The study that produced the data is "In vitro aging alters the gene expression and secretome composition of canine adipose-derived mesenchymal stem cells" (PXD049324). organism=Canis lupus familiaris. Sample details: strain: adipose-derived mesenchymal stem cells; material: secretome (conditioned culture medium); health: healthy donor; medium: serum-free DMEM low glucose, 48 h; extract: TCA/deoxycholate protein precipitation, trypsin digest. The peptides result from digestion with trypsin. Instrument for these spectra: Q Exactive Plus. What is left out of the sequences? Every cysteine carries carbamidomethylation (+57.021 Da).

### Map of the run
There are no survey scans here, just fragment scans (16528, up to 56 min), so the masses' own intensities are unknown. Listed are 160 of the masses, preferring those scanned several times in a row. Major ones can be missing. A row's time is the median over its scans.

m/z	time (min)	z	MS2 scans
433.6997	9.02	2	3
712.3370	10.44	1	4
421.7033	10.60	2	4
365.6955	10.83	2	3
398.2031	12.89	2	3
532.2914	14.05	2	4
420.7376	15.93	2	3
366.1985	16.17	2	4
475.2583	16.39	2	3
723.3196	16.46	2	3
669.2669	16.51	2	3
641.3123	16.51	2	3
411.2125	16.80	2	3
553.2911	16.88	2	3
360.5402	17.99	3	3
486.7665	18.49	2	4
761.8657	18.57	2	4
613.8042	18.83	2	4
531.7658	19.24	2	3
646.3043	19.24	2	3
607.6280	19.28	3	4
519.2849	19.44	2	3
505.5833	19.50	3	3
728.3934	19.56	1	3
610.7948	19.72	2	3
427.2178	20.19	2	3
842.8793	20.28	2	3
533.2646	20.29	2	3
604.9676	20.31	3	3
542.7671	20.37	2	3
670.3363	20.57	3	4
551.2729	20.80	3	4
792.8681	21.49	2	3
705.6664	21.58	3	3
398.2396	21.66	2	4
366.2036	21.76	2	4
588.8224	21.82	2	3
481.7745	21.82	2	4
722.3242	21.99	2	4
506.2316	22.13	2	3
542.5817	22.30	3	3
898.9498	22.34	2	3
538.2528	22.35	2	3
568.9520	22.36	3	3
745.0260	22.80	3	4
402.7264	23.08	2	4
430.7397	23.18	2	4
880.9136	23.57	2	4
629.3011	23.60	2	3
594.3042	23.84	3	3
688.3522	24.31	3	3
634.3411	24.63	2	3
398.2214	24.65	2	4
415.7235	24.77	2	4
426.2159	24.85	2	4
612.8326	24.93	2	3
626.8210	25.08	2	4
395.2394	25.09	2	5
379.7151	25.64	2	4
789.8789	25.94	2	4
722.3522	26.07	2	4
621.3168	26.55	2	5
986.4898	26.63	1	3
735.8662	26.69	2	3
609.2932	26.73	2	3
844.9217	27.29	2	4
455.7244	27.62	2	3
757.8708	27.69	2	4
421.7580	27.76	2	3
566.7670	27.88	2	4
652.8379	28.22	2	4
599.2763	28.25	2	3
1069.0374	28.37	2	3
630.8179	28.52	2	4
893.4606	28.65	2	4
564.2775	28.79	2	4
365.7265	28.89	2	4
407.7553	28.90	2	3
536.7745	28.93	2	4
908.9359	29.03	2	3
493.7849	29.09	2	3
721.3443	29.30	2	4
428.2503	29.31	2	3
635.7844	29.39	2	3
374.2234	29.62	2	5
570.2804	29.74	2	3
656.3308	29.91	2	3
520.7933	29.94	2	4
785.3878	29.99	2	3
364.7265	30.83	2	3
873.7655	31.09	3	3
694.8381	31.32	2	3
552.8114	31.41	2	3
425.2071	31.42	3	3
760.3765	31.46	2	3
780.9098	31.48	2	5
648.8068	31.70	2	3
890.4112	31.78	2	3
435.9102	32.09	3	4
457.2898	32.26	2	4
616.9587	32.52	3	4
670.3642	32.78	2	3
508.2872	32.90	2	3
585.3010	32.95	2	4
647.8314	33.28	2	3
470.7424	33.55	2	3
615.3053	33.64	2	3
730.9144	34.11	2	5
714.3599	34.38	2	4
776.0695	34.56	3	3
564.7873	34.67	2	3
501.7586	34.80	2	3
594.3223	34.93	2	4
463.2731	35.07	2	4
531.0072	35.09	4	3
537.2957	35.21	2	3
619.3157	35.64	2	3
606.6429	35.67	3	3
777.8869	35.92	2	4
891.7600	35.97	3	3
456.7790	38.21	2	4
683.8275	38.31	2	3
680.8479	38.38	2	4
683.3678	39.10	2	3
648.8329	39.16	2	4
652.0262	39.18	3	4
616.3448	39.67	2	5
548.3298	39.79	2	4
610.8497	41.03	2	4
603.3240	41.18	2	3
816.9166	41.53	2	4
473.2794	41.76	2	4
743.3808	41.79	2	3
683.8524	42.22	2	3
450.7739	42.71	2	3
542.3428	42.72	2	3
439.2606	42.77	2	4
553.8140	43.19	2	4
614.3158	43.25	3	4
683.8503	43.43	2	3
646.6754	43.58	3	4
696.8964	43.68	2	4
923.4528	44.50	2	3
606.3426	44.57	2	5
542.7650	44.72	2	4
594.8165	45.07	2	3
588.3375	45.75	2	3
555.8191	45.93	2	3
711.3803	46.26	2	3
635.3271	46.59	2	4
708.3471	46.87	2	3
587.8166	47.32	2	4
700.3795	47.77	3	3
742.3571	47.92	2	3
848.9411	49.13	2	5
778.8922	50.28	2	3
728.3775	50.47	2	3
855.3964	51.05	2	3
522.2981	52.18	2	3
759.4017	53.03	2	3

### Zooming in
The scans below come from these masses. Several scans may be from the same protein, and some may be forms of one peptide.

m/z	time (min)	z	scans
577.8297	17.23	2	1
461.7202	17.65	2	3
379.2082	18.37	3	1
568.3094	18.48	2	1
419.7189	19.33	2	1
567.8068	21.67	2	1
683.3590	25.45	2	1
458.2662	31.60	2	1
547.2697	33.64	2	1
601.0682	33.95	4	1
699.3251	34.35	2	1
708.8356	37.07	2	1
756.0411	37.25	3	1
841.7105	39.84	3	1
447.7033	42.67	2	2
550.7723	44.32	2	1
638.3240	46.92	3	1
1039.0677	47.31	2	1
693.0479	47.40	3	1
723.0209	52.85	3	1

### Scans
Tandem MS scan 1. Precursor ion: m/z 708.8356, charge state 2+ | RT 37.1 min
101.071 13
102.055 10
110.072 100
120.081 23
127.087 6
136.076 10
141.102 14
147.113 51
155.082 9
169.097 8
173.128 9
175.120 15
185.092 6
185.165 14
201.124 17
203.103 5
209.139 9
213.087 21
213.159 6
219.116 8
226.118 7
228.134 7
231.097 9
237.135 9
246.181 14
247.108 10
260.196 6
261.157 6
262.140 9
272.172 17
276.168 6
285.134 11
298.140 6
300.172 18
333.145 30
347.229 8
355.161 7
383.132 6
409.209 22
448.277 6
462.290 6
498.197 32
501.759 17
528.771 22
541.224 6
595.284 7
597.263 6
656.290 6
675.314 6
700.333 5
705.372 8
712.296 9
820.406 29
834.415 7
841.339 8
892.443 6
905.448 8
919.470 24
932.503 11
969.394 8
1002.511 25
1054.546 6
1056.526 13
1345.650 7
Peak labels: none
Likeliest peptide: unidentified

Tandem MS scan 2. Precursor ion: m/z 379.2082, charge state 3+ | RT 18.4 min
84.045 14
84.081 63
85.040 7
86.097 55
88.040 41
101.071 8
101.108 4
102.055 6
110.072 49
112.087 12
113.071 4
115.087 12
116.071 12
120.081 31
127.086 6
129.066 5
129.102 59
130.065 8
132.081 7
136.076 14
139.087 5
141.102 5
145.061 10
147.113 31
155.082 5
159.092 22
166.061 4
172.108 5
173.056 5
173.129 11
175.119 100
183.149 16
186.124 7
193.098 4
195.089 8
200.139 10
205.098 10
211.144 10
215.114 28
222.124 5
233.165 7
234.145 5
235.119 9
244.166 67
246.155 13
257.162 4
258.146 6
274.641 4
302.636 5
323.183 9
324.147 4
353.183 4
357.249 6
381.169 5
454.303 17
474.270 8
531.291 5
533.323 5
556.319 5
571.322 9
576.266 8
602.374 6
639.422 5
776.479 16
Peak labels:
  84.081 immonium K-NH3
  86.097 immonium L/I
  88.040 a1
  101.108 immonium K
  110.072 immonium H
  129.102 y1-H2O
  145.061 a2
  147.113 y1
  159.092 immonium W
  173.056 b2
  244.166 y2
  323.183 int HGK
  357.249 y3
  381.169 b7-NH3^2
  454.303 y4
  639.422 y6
  776.479 y7
Likeliest peptide: DGWHGKPLPK at M+1
ID confidence: near certain, 99%
Protein: Transketolase (TKT, A0A8I3Q4Y1)

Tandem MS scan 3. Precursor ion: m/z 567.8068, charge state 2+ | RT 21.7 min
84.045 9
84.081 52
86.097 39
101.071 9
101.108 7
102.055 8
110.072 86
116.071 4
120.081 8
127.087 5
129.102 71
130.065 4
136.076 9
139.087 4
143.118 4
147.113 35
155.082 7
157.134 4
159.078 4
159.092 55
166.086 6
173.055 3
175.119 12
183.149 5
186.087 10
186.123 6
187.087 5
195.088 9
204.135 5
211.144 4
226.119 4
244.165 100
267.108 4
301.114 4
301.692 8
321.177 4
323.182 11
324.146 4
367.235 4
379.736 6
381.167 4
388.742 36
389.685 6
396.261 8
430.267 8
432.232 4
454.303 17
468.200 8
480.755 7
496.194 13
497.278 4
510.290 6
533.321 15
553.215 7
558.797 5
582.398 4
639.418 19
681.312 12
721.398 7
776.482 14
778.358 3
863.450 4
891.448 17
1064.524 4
Peak labels:
  84.081 immonium K-NH3
  86.097 immonium L/I
  101.108 immonium K
  110.072 immonium H
  129.102 y1-H2O
  147.113 y1
  159.092 immonium W
  173.055 b2
  183.149 int PL-CO
  186.123 int GK
  195.088 int HG
  211.144 int PL
  244.165 y2
  323.182 int HGK
  324.146 int WH
  381.167 b7-NH3^2
  388.742 y7^2
  389.685 b7^2
  396.261 int GKPL
  454.303 y4
  468.200 a4
  496.194 b4
  510.290 y9^2
  553.215 b5
  558.797 p-H2O^2
  582.398 y5
  639.418 y6
  681.312 b6
  776.482 y7
  778.358 b7
  863.450 a8
  891.448 b8
Likeliest peptide: DGWHGKPLPK
ID confidence: near certain, 99%
Protein: Transketolase (TKT, A0A8I3Q4Y1)

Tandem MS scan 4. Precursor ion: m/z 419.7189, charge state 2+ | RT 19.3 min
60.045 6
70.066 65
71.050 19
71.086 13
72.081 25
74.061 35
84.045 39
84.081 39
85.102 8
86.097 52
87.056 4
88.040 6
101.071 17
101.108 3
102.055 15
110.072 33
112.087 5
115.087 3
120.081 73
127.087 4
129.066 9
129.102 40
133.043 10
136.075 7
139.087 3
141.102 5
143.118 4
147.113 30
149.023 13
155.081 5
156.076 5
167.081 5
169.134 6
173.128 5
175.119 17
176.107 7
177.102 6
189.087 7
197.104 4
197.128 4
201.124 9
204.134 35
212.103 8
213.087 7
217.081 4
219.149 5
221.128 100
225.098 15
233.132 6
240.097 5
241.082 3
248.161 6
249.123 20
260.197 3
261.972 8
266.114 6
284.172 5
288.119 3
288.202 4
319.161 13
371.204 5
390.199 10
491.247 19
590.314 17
Peak labels:
  72.081 immonium V
  74.061 a1
  84.081 immonium K-NH3
  88.040 immonium D
  101.108 immonium K
  120.081 immonium F
  129.102 y1-H2O
  147.113 y1
  204.134 y2
  221.128 a2
  249.123 b2
  288.119 int TAD
  319.161 y3
  390.199 y4
  491.247 y5
  590.314 y6
Likeliest peptide: TFVTADGK
ID confidence: near certain, 99%
Protein: Serpin family E member 2 (SERPINE2, A0A8P0TUR7)

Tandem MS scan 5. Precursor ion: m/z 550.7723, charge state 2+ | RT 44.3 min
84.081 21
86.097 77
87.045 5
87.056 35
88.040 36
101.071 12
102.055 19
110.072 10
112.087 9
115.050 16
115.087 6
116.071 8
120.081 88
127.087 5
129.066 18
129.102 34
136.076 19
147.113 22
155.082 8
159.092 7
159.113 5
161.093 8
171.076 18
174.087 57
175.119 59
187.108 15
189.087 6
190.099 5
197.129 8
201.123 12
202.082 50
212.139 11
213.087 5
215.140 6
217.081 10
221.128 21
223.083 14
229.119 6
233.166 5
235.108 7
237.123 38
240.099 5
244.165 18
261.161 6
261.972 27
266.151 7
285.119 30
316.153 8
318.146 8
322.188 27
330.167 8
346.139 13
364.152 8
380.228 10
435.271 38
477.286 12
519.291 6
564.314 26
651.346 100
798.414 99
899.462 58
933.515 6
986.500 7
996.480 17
Peak labels:
  86.097 immonium L/I
  87.056 a1
  102.055 immonium E
  112.087 immonium R-NH3
  120.081 immonium F
  161.093 int ST-CO
  171.076 int ST-H2O
  174.087 a2
  175.119 y1
  189.087 int ST
  202.082 b2
  217.081 int SE
  233.166 int IF-CO
  235.108 int FS
  261.161 int IF
  285.119 b3-H2O
  322.188 y2
  330.167 int SEI
  346.139 int FSE-H2O
  364.152 int FSE
  435.271 y3
  564.314 y4
  651.346 y5
  798.414 y6
  899.462 y7
  986.500 y8
Likeliest peptide: NSTFSEIFR
ID confidence: near certain, 99%
Protein: Transketolase (TKT, A0A8I3Q4Y1)

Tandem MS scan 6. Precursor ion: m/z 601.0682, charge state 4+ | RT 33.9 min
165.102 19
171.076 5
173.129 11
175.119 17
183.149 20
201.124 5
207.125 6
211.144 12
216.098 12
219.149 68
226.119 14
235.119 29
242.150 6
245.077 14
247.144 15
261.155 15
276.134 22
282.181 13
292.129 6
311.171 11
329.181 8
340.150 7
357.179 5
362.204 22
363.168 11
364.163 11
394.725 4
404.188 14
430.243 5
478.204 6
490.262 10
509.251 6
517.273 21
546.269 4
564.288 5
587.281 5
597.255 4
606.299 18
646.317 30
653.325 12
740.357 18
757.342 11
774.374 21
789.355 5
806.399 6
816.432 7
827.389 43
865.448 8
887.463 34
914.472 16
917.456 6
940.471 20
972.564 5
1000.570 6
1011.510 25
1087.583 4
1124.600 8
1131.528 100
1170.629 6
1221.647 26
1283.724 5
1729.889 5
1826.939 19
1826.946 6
Peak labels:
  219.149 a2
  247.144 b2
  261.155 y2
  282.181 int PLA
  311.171 int QSL-H2O
  329.181 int QSL
  362.204 y3
  363.168 int FQS
  364.163 int PHE
  478.204 int PHEN
  490.262 y4
  606.299 int PHENK
  653.325 y5
  740.357 y6
  827.389 y7
  865.448 y15^2
  940.471 y8
  1011.510 y9
  1124.600 y10
  1221.647 y11
  1729.889 y15
  1826.939 y16
Likeliest peptide: VFQSLPHENKPLALSSYQTNK
ID confidence: near certain, 99%
Protein: Cystatin B (CSTB, A0A8C0PP51)

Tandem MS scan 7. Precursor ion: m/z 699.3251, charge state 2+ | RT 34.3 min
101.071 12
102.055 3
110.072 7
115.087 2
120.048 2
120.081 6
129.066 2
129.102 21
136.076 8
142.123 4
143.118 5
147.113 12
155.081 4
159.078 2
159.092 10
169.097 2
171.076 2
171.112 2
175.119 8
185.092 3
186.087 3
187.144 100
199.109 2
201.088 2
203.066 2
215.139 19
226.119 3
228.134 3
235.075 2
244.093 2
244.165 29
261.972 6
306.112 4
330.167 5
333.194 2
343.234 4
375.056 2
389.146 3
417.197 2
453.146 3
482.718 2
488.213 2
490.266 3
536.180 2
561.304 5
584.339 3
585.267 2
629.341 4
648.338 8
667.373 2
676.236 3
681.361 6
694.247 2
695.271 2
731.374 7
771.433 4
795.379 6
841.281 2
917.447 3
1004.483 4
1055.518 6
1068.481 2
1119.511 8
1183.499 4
Peak labels:
  129.102 y1-H2O
  147.113 y1
  159.078 int SA
  159.092 immonium W
  187.144 a2
  203.066 int DS
  215.139 b2
  235.075 int M(+15.99)S
  244.165 y2
  306.112 int M(+15.99)SA
  330.167 b3
  343.234 y3
  389.146 int DSW
  417.197 b4
  453.146 int M(+15.99)SAM(+15.99)
  482.718 y8-NH3^2
  490.266 y4
  536.180 int DSWM(+15.99)
  561.304 y5
  584.339 y6-CH4SO
  585.267 b5-H2O
  648.338 y6
  731.374 y7-CH4SO
  795.379 y7
  1004.483 y9-CH4SO
  1068.481 y9
  1119.511 y10-CH4SO
  1183.499 y10
Likeliest peptide: TIDSWM(+15.99)SAM(+15.99)VPK
ID confidence: near certain, 99%
Protein: Serpin family E member 2 (SERPINE2, A0A8P0TUR7)

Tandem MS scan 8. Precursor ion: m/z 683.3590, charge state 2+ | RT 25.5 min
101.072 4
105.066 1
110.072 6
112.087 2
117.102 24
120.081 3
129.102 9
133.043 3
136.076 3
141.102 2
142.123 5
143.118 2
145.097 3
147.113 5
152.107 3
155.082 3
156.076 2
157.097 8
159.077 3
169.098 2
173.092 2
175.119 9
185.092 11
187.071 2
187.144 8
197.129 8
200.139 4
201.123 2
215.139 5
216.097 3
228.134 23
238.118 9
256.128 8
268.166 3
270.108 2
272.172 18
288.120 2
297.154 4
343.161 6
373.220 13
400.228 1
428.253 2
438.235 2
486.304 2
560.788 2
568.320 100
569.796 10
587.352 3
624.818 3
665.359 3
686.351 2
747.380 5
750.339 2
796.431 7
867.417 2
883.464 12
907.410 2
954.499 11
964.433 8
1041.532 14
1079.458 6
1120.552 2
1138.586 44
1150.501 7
Peak labels:
  101.072 immonium Q
  112.087 immonium R-NH3
  141.102 int PA-CO
  157.097 int PS-CO
  159.077 int SA
  169.098 int PA
  175.119 y1
  185.092 int PS
  200.139 a2
  201.123 int SL
  228.134 b2
  238.118 int PSA-H2O
  256.128 int PSA
  272.172 y2
  297.154 int PAQ
  343.161 int PSAS
  400.228 y3
  560.788 y11-H2O^2
  568.320 y5
  569.796 y11^2
  624.818 y12-H2O^2
  665.359 b7-H2O
  796.431 y7
  883.464 y8
  954.499 y9
  1041.532 y10
  1138.586 y11
Likeliest peptide: VQPSASLDPAQPR
ID confidence: near certain, 99%
Protein: Superoxide dismutase [Cu-Zn] (SOD3, A0A8C0M1P5)
Probable co-eluting peptide: LTADGCCTLPTR/2 at m/z 682.82, with b2 215.139, y3 373.220, y4 486.304, y5 587.352, y6 747.380, y7 907.410, y8 964.433, y9 1079.458, y10 1150.501

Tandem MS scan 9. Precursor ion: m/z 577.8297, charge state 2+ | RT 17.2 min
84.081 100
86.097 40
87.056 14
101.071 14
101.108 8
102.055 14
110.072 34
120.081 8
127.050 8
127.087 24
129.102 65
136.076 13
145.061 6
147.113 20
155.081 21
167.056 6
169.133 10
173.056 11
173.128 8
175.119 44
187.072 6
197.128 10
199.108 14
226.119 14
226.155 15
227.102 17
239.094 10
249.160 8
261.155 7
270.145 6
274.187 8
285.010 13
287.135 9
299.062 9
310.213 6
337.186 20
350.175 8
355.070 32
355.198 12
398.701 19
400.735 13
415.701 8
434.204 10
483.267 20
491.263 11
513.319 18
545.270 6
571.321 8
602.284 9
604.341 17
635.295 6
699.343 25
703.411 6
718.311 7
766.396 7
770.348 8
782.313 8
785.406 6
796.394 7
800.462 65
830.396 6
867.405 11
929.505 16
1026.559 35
Peak labels:
  84.081 immonium K-NH3
  86.097 immonium L/I
  101.108 a1
  102.055 immonium E
  175.119 y1
  226.155 b2
  310.213 int PVL
  337.186 b3-H2O
  355.198 b3
  400.735 y8^2
  491.263 y5
  604.341 y6
  703.411 y7
  800.462 y8
  929.505 y9
  1026.559 y10
Likeliest peptide: KPEPVLATGSR
ID confidence: near certain, 99%
Protein: Metalloendopeptidase (A0A8C0NUB5)

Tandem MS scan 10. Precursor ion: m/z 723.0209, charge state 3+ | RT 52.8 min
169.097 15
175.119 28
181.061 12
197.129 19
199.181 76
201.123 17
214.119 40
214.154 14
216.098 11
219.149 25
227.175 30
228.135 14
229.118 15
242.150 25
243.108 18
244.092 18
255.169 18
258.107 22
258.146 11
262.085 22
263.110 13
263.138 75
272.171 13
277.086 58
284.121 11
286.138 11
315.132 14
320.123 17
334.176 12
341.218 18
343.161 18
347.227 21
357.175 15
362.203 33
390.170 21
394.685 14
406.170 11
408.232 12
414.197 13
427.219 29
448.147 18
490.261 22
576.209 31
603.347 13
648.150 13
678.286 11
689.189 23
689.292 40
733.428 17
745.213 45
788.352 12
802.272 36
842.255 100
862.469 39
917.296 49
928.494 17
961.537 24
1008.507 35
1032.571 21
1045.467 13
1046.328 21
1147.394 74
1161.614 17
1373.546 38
Peak labels:
  258.146 y2-NH3
  262.085 b2
  362.203 y3
  448.147 b4
  490.261 y4
  576.209 b5
  603.347 y5
  689.292 b6
  788.352 b7
  1008.507 y8
  1045.467 b9
Likeliest peptide: NM(+15.99)ADQIVQEIYNQIQSQK at M+1
ID confidence: near certain, 99%
Protein: Transketolase (TKT, A0A8I3Q4Y1)

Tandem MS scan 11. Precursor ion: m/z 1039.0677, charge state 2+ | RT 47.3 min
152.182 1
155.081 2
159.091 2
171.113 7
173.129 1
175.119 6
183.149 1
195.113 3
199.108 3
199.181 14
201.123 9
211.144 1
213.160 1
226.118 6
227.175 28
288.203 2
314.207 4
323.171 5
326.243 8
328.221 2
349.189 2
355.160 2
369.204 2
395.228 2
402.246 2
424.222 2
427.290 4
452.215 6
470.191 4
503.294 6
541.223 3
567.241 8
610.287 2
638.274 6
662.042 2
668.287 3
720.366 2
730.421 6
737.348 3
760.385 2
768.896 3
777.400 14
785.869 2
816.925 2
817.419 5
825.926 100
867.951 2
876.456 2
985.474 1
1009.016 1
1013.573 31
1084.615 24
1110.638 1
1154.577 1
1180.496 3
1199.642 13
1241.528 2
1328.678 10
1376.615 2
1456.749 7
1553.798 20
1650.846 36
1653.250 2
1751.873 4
Peak labels:
  171.113 int TP-CO
  173.129 int VT-CO
  175.119 y1
  195.113 int PP
  199.108 int TP
  199.181 a2
  201.123 int VT
  213.160 int LV
  226.118 int PQ
  227.175 b2
  288.203 y2
  314.207 int LVT
  323.171 int PPQ
  326.243 b3
  355.160 int PQE
  395.228 int VTPP
  402.246 y3
  424.222 int TPPQ
  427.290 b4
  452.215 int PPQE
  470.191 int PQED
  503.294 y4
  541.223 int PQEDA
  567.241 int PPQED
  638.274 int PPQEDA
  720.366 y13-NH3^2
  730.421 y6
  768.896 y14-NH3^2
  777.400 y14^2
  816.925 y15-H2O^2
  817.419 y15-NH3^2
  825.926 y15^2
  876.456 y16^2
  1013.573 y9
  1084.615 y10
  1199.642 y11
  1328.678 y12
  1456.749 y13
  1553.798 y14
  1650.846 y15
  1751.873 y16
Likeliest peptide: ILVTPPQEDAPSVNITNIR
ID confidence: near certain, 99%
Protein: Transketolase (TKT, A0A8I3Q4Y1)

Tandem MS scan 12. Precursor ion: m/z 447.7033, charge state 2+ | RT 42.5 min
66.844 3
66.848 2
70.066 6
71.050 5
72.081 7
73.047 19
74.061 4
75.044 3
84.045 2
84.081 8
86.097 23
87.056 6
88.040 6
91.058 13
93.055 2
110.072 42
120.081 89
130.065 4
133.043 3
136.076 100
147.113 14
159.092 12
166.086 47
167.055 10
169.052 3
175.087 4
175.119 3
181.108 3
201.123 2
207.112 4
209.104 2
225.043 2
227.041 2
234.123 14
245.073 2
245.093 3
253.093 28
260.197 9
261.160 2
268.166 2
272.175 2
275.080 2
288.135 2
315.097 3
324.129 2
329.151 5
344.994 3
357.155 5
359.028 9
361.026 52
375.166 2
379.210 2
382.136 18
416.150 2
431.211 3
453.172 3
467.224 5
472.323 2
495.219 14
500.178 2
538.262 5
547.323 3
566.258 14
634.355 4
Peak labels:
  84.045 immonium E-H2O
  86.097 immonium L/I
  88.040 immonium D
  110.072 immonium H
  120.081 immonium F
  136.076 immonium Y
  166.086 y1
  253.093 b2
  329.151 y2
  382.136 b3
  467.224 a4
  495.219 b4
  538.262 a5
  566.258 b5
Likeliest peptide: HDELAYF
ID confidence: very likely, 95%
Protein: Cystatin B (CSTB, A0A8C0PP51)

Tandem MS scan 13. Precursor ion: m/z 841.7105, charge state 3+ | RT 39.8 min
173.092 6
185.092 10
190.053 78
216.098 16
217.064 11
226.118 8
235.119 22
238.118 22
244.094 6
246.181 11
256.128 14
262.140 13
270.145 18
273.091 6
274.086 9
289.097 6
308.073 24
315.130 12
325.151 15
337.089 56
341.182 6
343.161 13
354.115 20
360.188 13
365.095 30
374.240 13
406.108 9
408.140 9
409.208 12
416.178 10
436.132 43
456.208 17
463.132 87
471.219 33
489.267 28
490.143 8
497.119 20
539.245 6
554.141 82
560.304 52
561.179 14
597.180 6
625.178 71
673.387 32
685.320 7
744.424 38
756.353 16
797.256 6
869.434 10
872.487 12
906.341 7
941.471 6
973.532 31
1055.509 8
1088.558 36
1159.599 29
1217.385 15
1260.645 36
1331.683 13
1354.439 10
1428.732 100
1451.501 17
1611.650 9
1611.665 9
Peak labels:
  173.092 int AT
  185.092 int PS
  190.053 b1
  216.098 int SQ
  226.118 int QP
  238.118 int APS-H2O
  244.094 int DQ
  246.181 y2
  256.128 int APS
  270.145 int PAT
  273.091 b2-CH4SO
  289.097 int CGA
  308.073 int M(+15.99)C
  315.130 int ADQ
  337.089 b2
  341.182 int PATA
  343.161 int DQV
  365.095 int M(+15.99)CG
  374.240 y3
  416.178 int ADTQ
  436.132 int M(+15.99)CGA
  456.208 int PATAD
  471.219 int PSASQ
  489.267 y4
  490.143 b4-CH4SO
  497.119 b3
  554.141 b4
  560.304 y5
  561.179 b5-CH4SO
  597.180 a5
  625.178 b5
  673.387 y6
  744.424 y7
  872.487 y8
  941.471 y19-NH3^2
  973.532 y9
  1088.558 y10
  1159.599 y11
  1260.645 y12
  1331.683 y13
  1428.732 y14
Likeliest peptide: (+42.01)-M(+15.99)M(+15.99)CGAPSASQPATADTQAIADQVK
ID confidence: near certain, 99%
Protein: Cystatin B (CSTB, A0A8C0PP51)

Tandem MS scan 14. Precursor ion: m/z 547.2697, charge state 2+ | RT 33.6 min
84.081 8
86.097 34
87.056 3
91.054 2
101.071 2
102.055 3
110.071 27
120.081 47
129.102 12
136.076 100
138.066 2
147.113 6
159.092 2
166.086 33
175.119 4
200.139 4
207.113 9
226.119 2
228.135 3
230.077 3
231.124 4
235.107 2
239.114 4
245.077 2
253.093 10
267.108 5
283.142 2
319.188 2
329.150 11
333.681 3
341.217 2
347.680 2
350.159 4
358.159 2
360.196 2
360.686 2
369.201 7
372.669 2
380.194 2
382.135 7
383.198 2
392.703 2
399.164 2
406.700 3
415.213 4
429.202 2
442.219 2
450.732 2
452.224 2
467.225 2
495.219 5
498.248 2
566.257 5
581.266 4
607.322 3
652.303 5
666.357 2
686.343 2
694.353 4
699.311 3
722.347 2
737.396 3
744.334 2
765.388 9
Against scan 12, this peptide measures about 199.13 Da heavier. The peaks in common include scan 12's y1 and y2. Shifted by that mass: that scan's b2 to 452.224 (b4 here), b3 to 581.266 (b5 here), b4 to 694.353 (b6 here), b5 to 765.388 (b7 here).
Peak labels:
  84.081 immonium K-NH3
  86.097 immonium L/I
  102.055 immonium E
  110.071 immonium H
  120.081 immonium F
  136.076 immonium Y
  166.086 y1
  200.139 b2
  207.113 int AY-CO
  235.107 int AY
  245.077 int DE
  253.093 int HD
  319.188 b3-H2O
  329.150 y2
  347.680 b6^2
  358.159 int DEL
  382.135 int HDE
  383.198 b7^2
  452.224 b4
  495.219 int HDEL
  581.266 b5
  666.357 a6
  694.353 b6
  737.396 a7
  765.388 b7
Likeliest peptide: AKHDELAYF
ID confidence: near certain, 99%
Protein: Cystatin B (CSTB, A0A8C0PP51)

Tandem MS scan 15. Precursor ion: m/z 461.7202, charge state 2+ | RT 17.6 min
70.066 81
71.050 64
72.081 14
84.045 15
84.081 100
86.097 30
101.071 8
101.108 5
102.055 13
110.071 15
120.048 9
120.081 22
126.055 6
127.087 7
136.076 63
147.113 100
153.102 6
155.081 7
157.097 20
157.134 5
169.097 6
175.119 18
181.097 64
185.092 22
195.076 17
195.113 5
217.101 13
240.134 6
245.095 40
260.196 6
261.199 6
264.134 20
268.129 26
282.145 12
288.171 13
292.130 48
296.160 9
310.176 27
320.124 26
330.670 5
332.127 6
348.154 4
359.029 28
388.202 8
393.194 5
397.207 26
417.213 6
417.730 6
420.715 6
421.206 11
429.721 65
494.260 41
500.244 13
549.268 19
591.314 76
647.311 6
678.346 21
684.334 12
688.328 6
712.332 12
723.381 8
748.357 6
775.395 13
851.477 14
Peak labels:
  70.066 immonium P
  84.081 immonium K-NH3
  101.108 immonium K
  120.048 a1
  136.076 immonium Y
  147.113 y1
  181.097 b2-CH4SO
  217.101 a2
  245.095 b2
  264.134 int PSP-H2O
  268.129 b3-CH4SO
  282.145 int PSP
  296.160 y5^2
  310.176 y2
  330.670 y6-H2O^2
  332.127 b3
  348.154 int PSY
  388.202 y7^2
  397.207 y3
  429.721 p-CH4SO^2
  494.260 y4
  549.268 b6-CH4SO
  591.314 y5
  678.346 y6
  712.332 b7-CH4SO
  775.395 y7
Likeliest peptide: M(+15.99)PSPPSYK
ID confidence: near certain, 99%
Protein: Transketolase (TKT, A0A8I3Q4Y1)

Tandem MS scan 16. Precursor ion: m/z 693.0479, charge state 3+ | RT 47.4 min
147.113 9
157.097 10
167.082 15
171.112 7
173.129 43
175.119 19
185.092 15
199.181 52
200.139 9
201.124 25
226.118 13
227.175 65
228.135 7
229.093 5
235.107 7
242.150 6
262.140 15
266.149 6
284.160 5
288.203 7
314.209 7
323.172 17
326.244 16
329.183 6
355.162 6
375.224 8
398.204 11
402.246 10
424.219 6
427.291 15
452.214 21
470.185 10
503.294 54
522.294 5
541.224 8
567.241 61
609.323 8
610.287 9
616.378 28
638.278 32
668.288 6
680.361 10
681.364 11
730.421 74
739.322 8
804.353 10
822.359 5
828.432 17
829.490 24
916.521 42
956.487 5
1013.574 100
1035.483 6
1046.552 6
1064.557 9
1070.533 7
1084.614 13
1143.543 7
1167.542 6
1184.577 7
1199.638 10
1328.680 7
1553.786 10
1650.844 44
The same neutral mass as scan 11, in a different charge state and at about the same time. Shared peaks include that scan's y4, y6, y9, y10, y11, y12, y14 and y15.
Peak labels:
  157.097 int PS-CO
  167.082 int PS-H2O
  173.129 int VT-CO
  175.119 y1
  185.092 int PS
  199.181 a2
  200.139 int NI-CO
  201.124 int VT
  226.118 int PQ
  227.175 b2
  228.135 int NI
  266.149 int PSV-H2O
  284.160 int PSV
  288.203 y2
  314.209 int LVT
  323.172 int PPQ
  326.244 b3
  329.183 int NIT
  355.162 int PQE
  398.204 int PSVN
  402.246 y3
  424.219 int TPPQ
  427.291 b4
  452.214 int PPQE
  470.185 int PQED
  503.294 y4
  541.224 int PQEDA
  567.241 int PPQED
  616.378 y5
  638.278 int PPQEDA
  730.421 y6
  829.490 y7
  916.521 y8
  1013.574 y9
  1046.552 b10-H2O
  1064.557 b10
  1084.614 y10
  1199.638 y11
  1328.680 y12
  1553.786 y14
  1650.844 y15
Likeliest peptide: ILVTPPQEDAPSVNITNIR
ID confidence: near certain, 99%
Protein: Transketolase (TKT, A0A8I3Q4Y1)

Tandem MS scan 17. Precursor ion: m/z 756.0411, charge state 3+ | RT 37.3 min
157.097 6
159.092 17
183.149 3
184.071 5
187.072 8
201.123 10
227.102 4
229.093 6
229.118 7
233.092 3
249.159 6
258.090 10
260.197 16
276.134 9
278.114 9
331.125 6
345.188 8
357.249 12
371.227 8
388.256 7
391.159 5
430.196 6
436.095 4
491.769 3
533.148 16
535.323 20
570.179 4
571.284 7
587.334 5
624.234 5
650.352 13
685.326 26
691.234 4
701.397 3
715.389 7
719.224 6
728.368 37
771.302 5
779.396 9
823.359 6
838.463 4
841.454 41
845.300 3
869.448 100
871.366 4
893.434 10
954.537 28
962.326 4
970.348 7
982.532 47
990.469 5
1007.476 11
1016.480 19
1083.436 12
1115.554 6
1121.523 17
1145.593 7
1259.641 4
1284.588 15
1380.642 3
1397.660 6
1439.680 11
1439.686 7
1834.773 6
Peak labels:
  227.102 int PE
  229.093 int NN
  260.197 y2
  276.134 int FQ
  278.114 int YN
  345.188 b3
  371.227 y3-NH3
  388.256 y3
  391.159 int DFQ
  491.769 b9^2
  535.323 y4
  571.284 b5
  650.352 y5
  685.326 b6
  779.396 y6
  841.454 a8
  869.448 b8
  893.434 y7
  954.537 a9
  982.532 b9
  1007.476 y8
  1121.523 y9
  1145.593 b10
  1259.641 b11
  1284.588 y10
  1380.642 y11-NH3
  1397.660 y11
Likeliest peptide: TSRPENAIIYNNNEDFQIK
ID confidence: near certain, 99%
Protein: Transketolase (TKT, A0A8I3Q4Y1)
Probable co-eluting peptide: VGSGEPCCDWVGDEGAGHFVK/3 at m/z 754.99, with b2 157.097, b5 430.196, y5 587.334, y7 715.389, y10 1016.480, y11 1115.554

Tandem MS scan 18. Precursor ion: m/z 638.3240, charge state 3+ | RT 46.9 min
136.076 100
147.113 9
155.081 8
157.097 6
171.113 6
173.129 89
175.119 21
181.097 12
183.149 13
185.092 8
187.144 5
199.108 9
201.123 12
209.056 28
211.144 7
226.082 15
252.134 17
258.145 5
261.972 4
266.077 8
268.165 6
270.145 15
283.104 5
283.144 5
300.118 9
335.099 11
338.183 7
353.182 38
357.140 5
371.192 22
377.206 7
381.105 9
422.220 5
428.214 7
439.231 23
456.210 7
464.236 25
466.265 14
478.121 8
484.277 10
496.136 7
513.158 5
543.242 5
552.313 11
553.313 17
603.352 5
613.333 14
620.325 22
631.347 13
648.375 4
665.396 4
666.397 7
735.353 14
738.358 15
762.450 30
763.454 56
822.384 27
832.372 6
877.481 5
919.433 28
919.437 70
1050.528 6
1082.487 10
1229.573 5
Peak labels:
  136.076 immonium Y
  147.113 y1
  173.129 a2
  201.123 b2
  252.134 int PTA-H2O
  258.145 y2-H2O
  270.145 int PTA
  300.118 int PSD
  357.140 int PSDG
  371.192 int PTAT
  377.206 y3
  456.210 int PSDGV
  464.236 y4
  484.277 int PTATI
  543.242 int PSDGVS
  620.325 y6
  631.347 int PTATIF
  735.353 y7
  822.384 y8
  919.437 y9
  1229.573 y11
Likeliest peptide: SIPTATIFYPSDGVSTEK
ID confidence: near certain, 99%
Protein: Transketolase (TKT, A0A8I3Q4Y1)

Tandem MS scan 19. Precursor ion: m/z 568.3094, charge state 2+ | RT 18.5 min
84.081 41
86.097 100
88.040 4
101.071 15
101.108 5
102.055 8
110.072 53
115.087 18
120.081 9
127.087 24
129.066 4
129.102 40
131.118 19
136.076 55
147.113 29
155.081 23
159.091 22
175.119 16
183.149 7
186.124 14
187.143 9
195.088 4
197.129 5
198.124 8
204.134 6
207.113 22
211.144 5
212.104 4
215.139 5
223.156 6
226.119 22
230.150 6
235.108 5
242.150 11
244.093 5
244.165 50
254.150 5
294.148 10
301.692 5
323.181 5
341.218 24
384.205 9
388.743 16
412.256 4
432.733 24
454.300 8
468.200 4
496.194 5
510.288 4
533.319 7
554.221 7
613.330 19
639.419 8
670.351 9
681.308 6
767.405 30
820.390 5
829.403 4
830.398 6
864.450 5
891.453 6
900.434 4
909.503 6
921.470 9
Peak labels:
  84.081 immonium K-NH3
  86.097 immonium L/I
  88.040 a1
  101.108 immonium K
  110.072 immonium H
  129.102 y1-H2O
  147.113 y1
  159.091 immonium W
  244.165 y2
  323.181 int HGK
  388.743 y7^2
  454.300 y4
  468.200 a4
  496.194 b4
  510.288 y9^2
  639.419 y6
  681.308 b6
  891.453 b8
Likeliest peptide: DGWHGKPLPK at M+1
ID confidence: near certain, 99%
Protein: Transketolase (TKT, A0A8I3Q4Y1)

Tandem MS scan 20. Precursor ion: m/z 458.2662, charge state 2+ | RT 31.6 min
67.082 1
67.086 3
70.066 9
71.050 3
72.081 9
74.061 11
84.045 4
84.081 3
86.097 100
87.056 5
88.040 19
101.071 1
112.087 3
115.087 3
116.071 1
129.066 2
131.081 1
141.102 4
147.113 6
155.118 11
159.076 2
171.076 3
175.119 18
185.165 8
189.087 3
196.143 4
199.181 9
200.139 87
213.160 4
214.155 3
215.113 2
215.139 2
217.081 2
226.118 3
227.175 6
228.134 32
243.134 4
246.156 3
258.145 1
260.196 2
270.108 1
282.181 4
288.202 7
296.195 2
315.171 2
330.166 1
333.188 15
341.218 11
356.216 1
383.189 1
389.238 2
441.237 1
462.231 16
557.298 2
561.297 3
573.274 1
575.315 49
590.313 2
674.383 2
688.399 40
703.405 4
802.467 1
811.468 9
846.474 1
Peak labels:
  84.045 immonium E-H2O
  86.097 immonium L/I
  87.056 a1
  112.087 immonium R-NH3
  131.081 int SA-CO
  159.076 int SA
  175.119 y1
  189.087 int ES-CO
  199.181 int LI-CO
  200.139 a2
  215.139 int LE-CO
  217.081 int ES
  227.175 int LI
  228.134 b2
  243.134 int LE
  246.156 y2
  330.166 int LES
  333.188 y3
  341.218 b3
  356.216 int ILE
  462.231 y4
  575.315 y5
  688.399 y6
Likeliest peptide: NLILESAR
ID confidence: near certain, 99%
Protein: Transketolase (TKT, A0A8I3Q4Y1)

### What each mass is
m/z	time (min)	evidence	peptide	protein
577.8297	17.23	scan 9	KPEPVLATGSR	Metalloendopeptidase (A0A8C0NUB5)
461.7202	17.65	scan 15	M(+15.99)PSPPSYK	TKT
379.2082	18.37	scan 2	DGWHGKPLPK at M+1	TKT
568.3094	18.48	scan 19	DGWHGKPLPK at M+1	TKT
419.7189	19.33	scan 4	TFVTADGK	SERPINE2
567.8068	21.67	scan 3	DGWHGKPLPK	TKT
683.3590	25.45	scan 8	VQPSASLDPAQPR	SOD3
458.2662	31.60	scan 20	NLILESAR	TKT
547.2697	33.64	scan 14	AKHDELAYF	CSTB
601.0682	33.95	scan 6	VFQSLPHENKPLALSSYQTNK	CSTB
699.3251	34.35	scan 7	TIDSWM(+15.99)SAM(+15.99)VPK	SERPINE2
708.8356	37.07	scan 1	unassigned	-
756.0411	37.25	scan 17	TSRPENAIIYNNNEDFQIK	TKT
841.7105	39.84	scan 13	(+42.01)-M(+15.99)M(+15.99)CGAPSASQPATADTQAIADQVK	CSTB
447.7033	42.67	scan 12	HDELAYF	CSTB
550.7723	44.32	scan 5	NSTFSEIFR	TKT
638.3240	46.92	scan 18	SIPTATIFYPSDGVSTEK	TKT
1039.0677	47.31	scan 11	ILVTPPQEDAPSVNITNIR	TKT
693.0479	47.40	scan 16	ILVTPPQEDAPSVNITNIR	TKT
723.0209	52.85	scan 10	NM(+15.99)ADQIVQEIYNQIQSQK at M+1	TKT

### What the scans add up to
- Scans 2, 3, 5, 10, 11, 15, 16, 17, 18, 19 and 20: 8 peptides of Transketolase (TKT, A0A8I3Q4Y1). These scans cover residues 307-334, 336-362, 396-404, 491-508, 524-542 and 595-602 of its 675 residues.
- Scans 4 and 7: 2 peptides of Serpin family E member 2 (SERPINE2, A0A8P0TUR7). These scans cover residues 206-213 and 276-287 of its 421 residues.
- Scans 6, 12, 13 and 14: 4 peptides of Cystatin B (CSTB, A0A8C0PP51). These scans cover residues 1-24 and 69-98 of its 98 residues.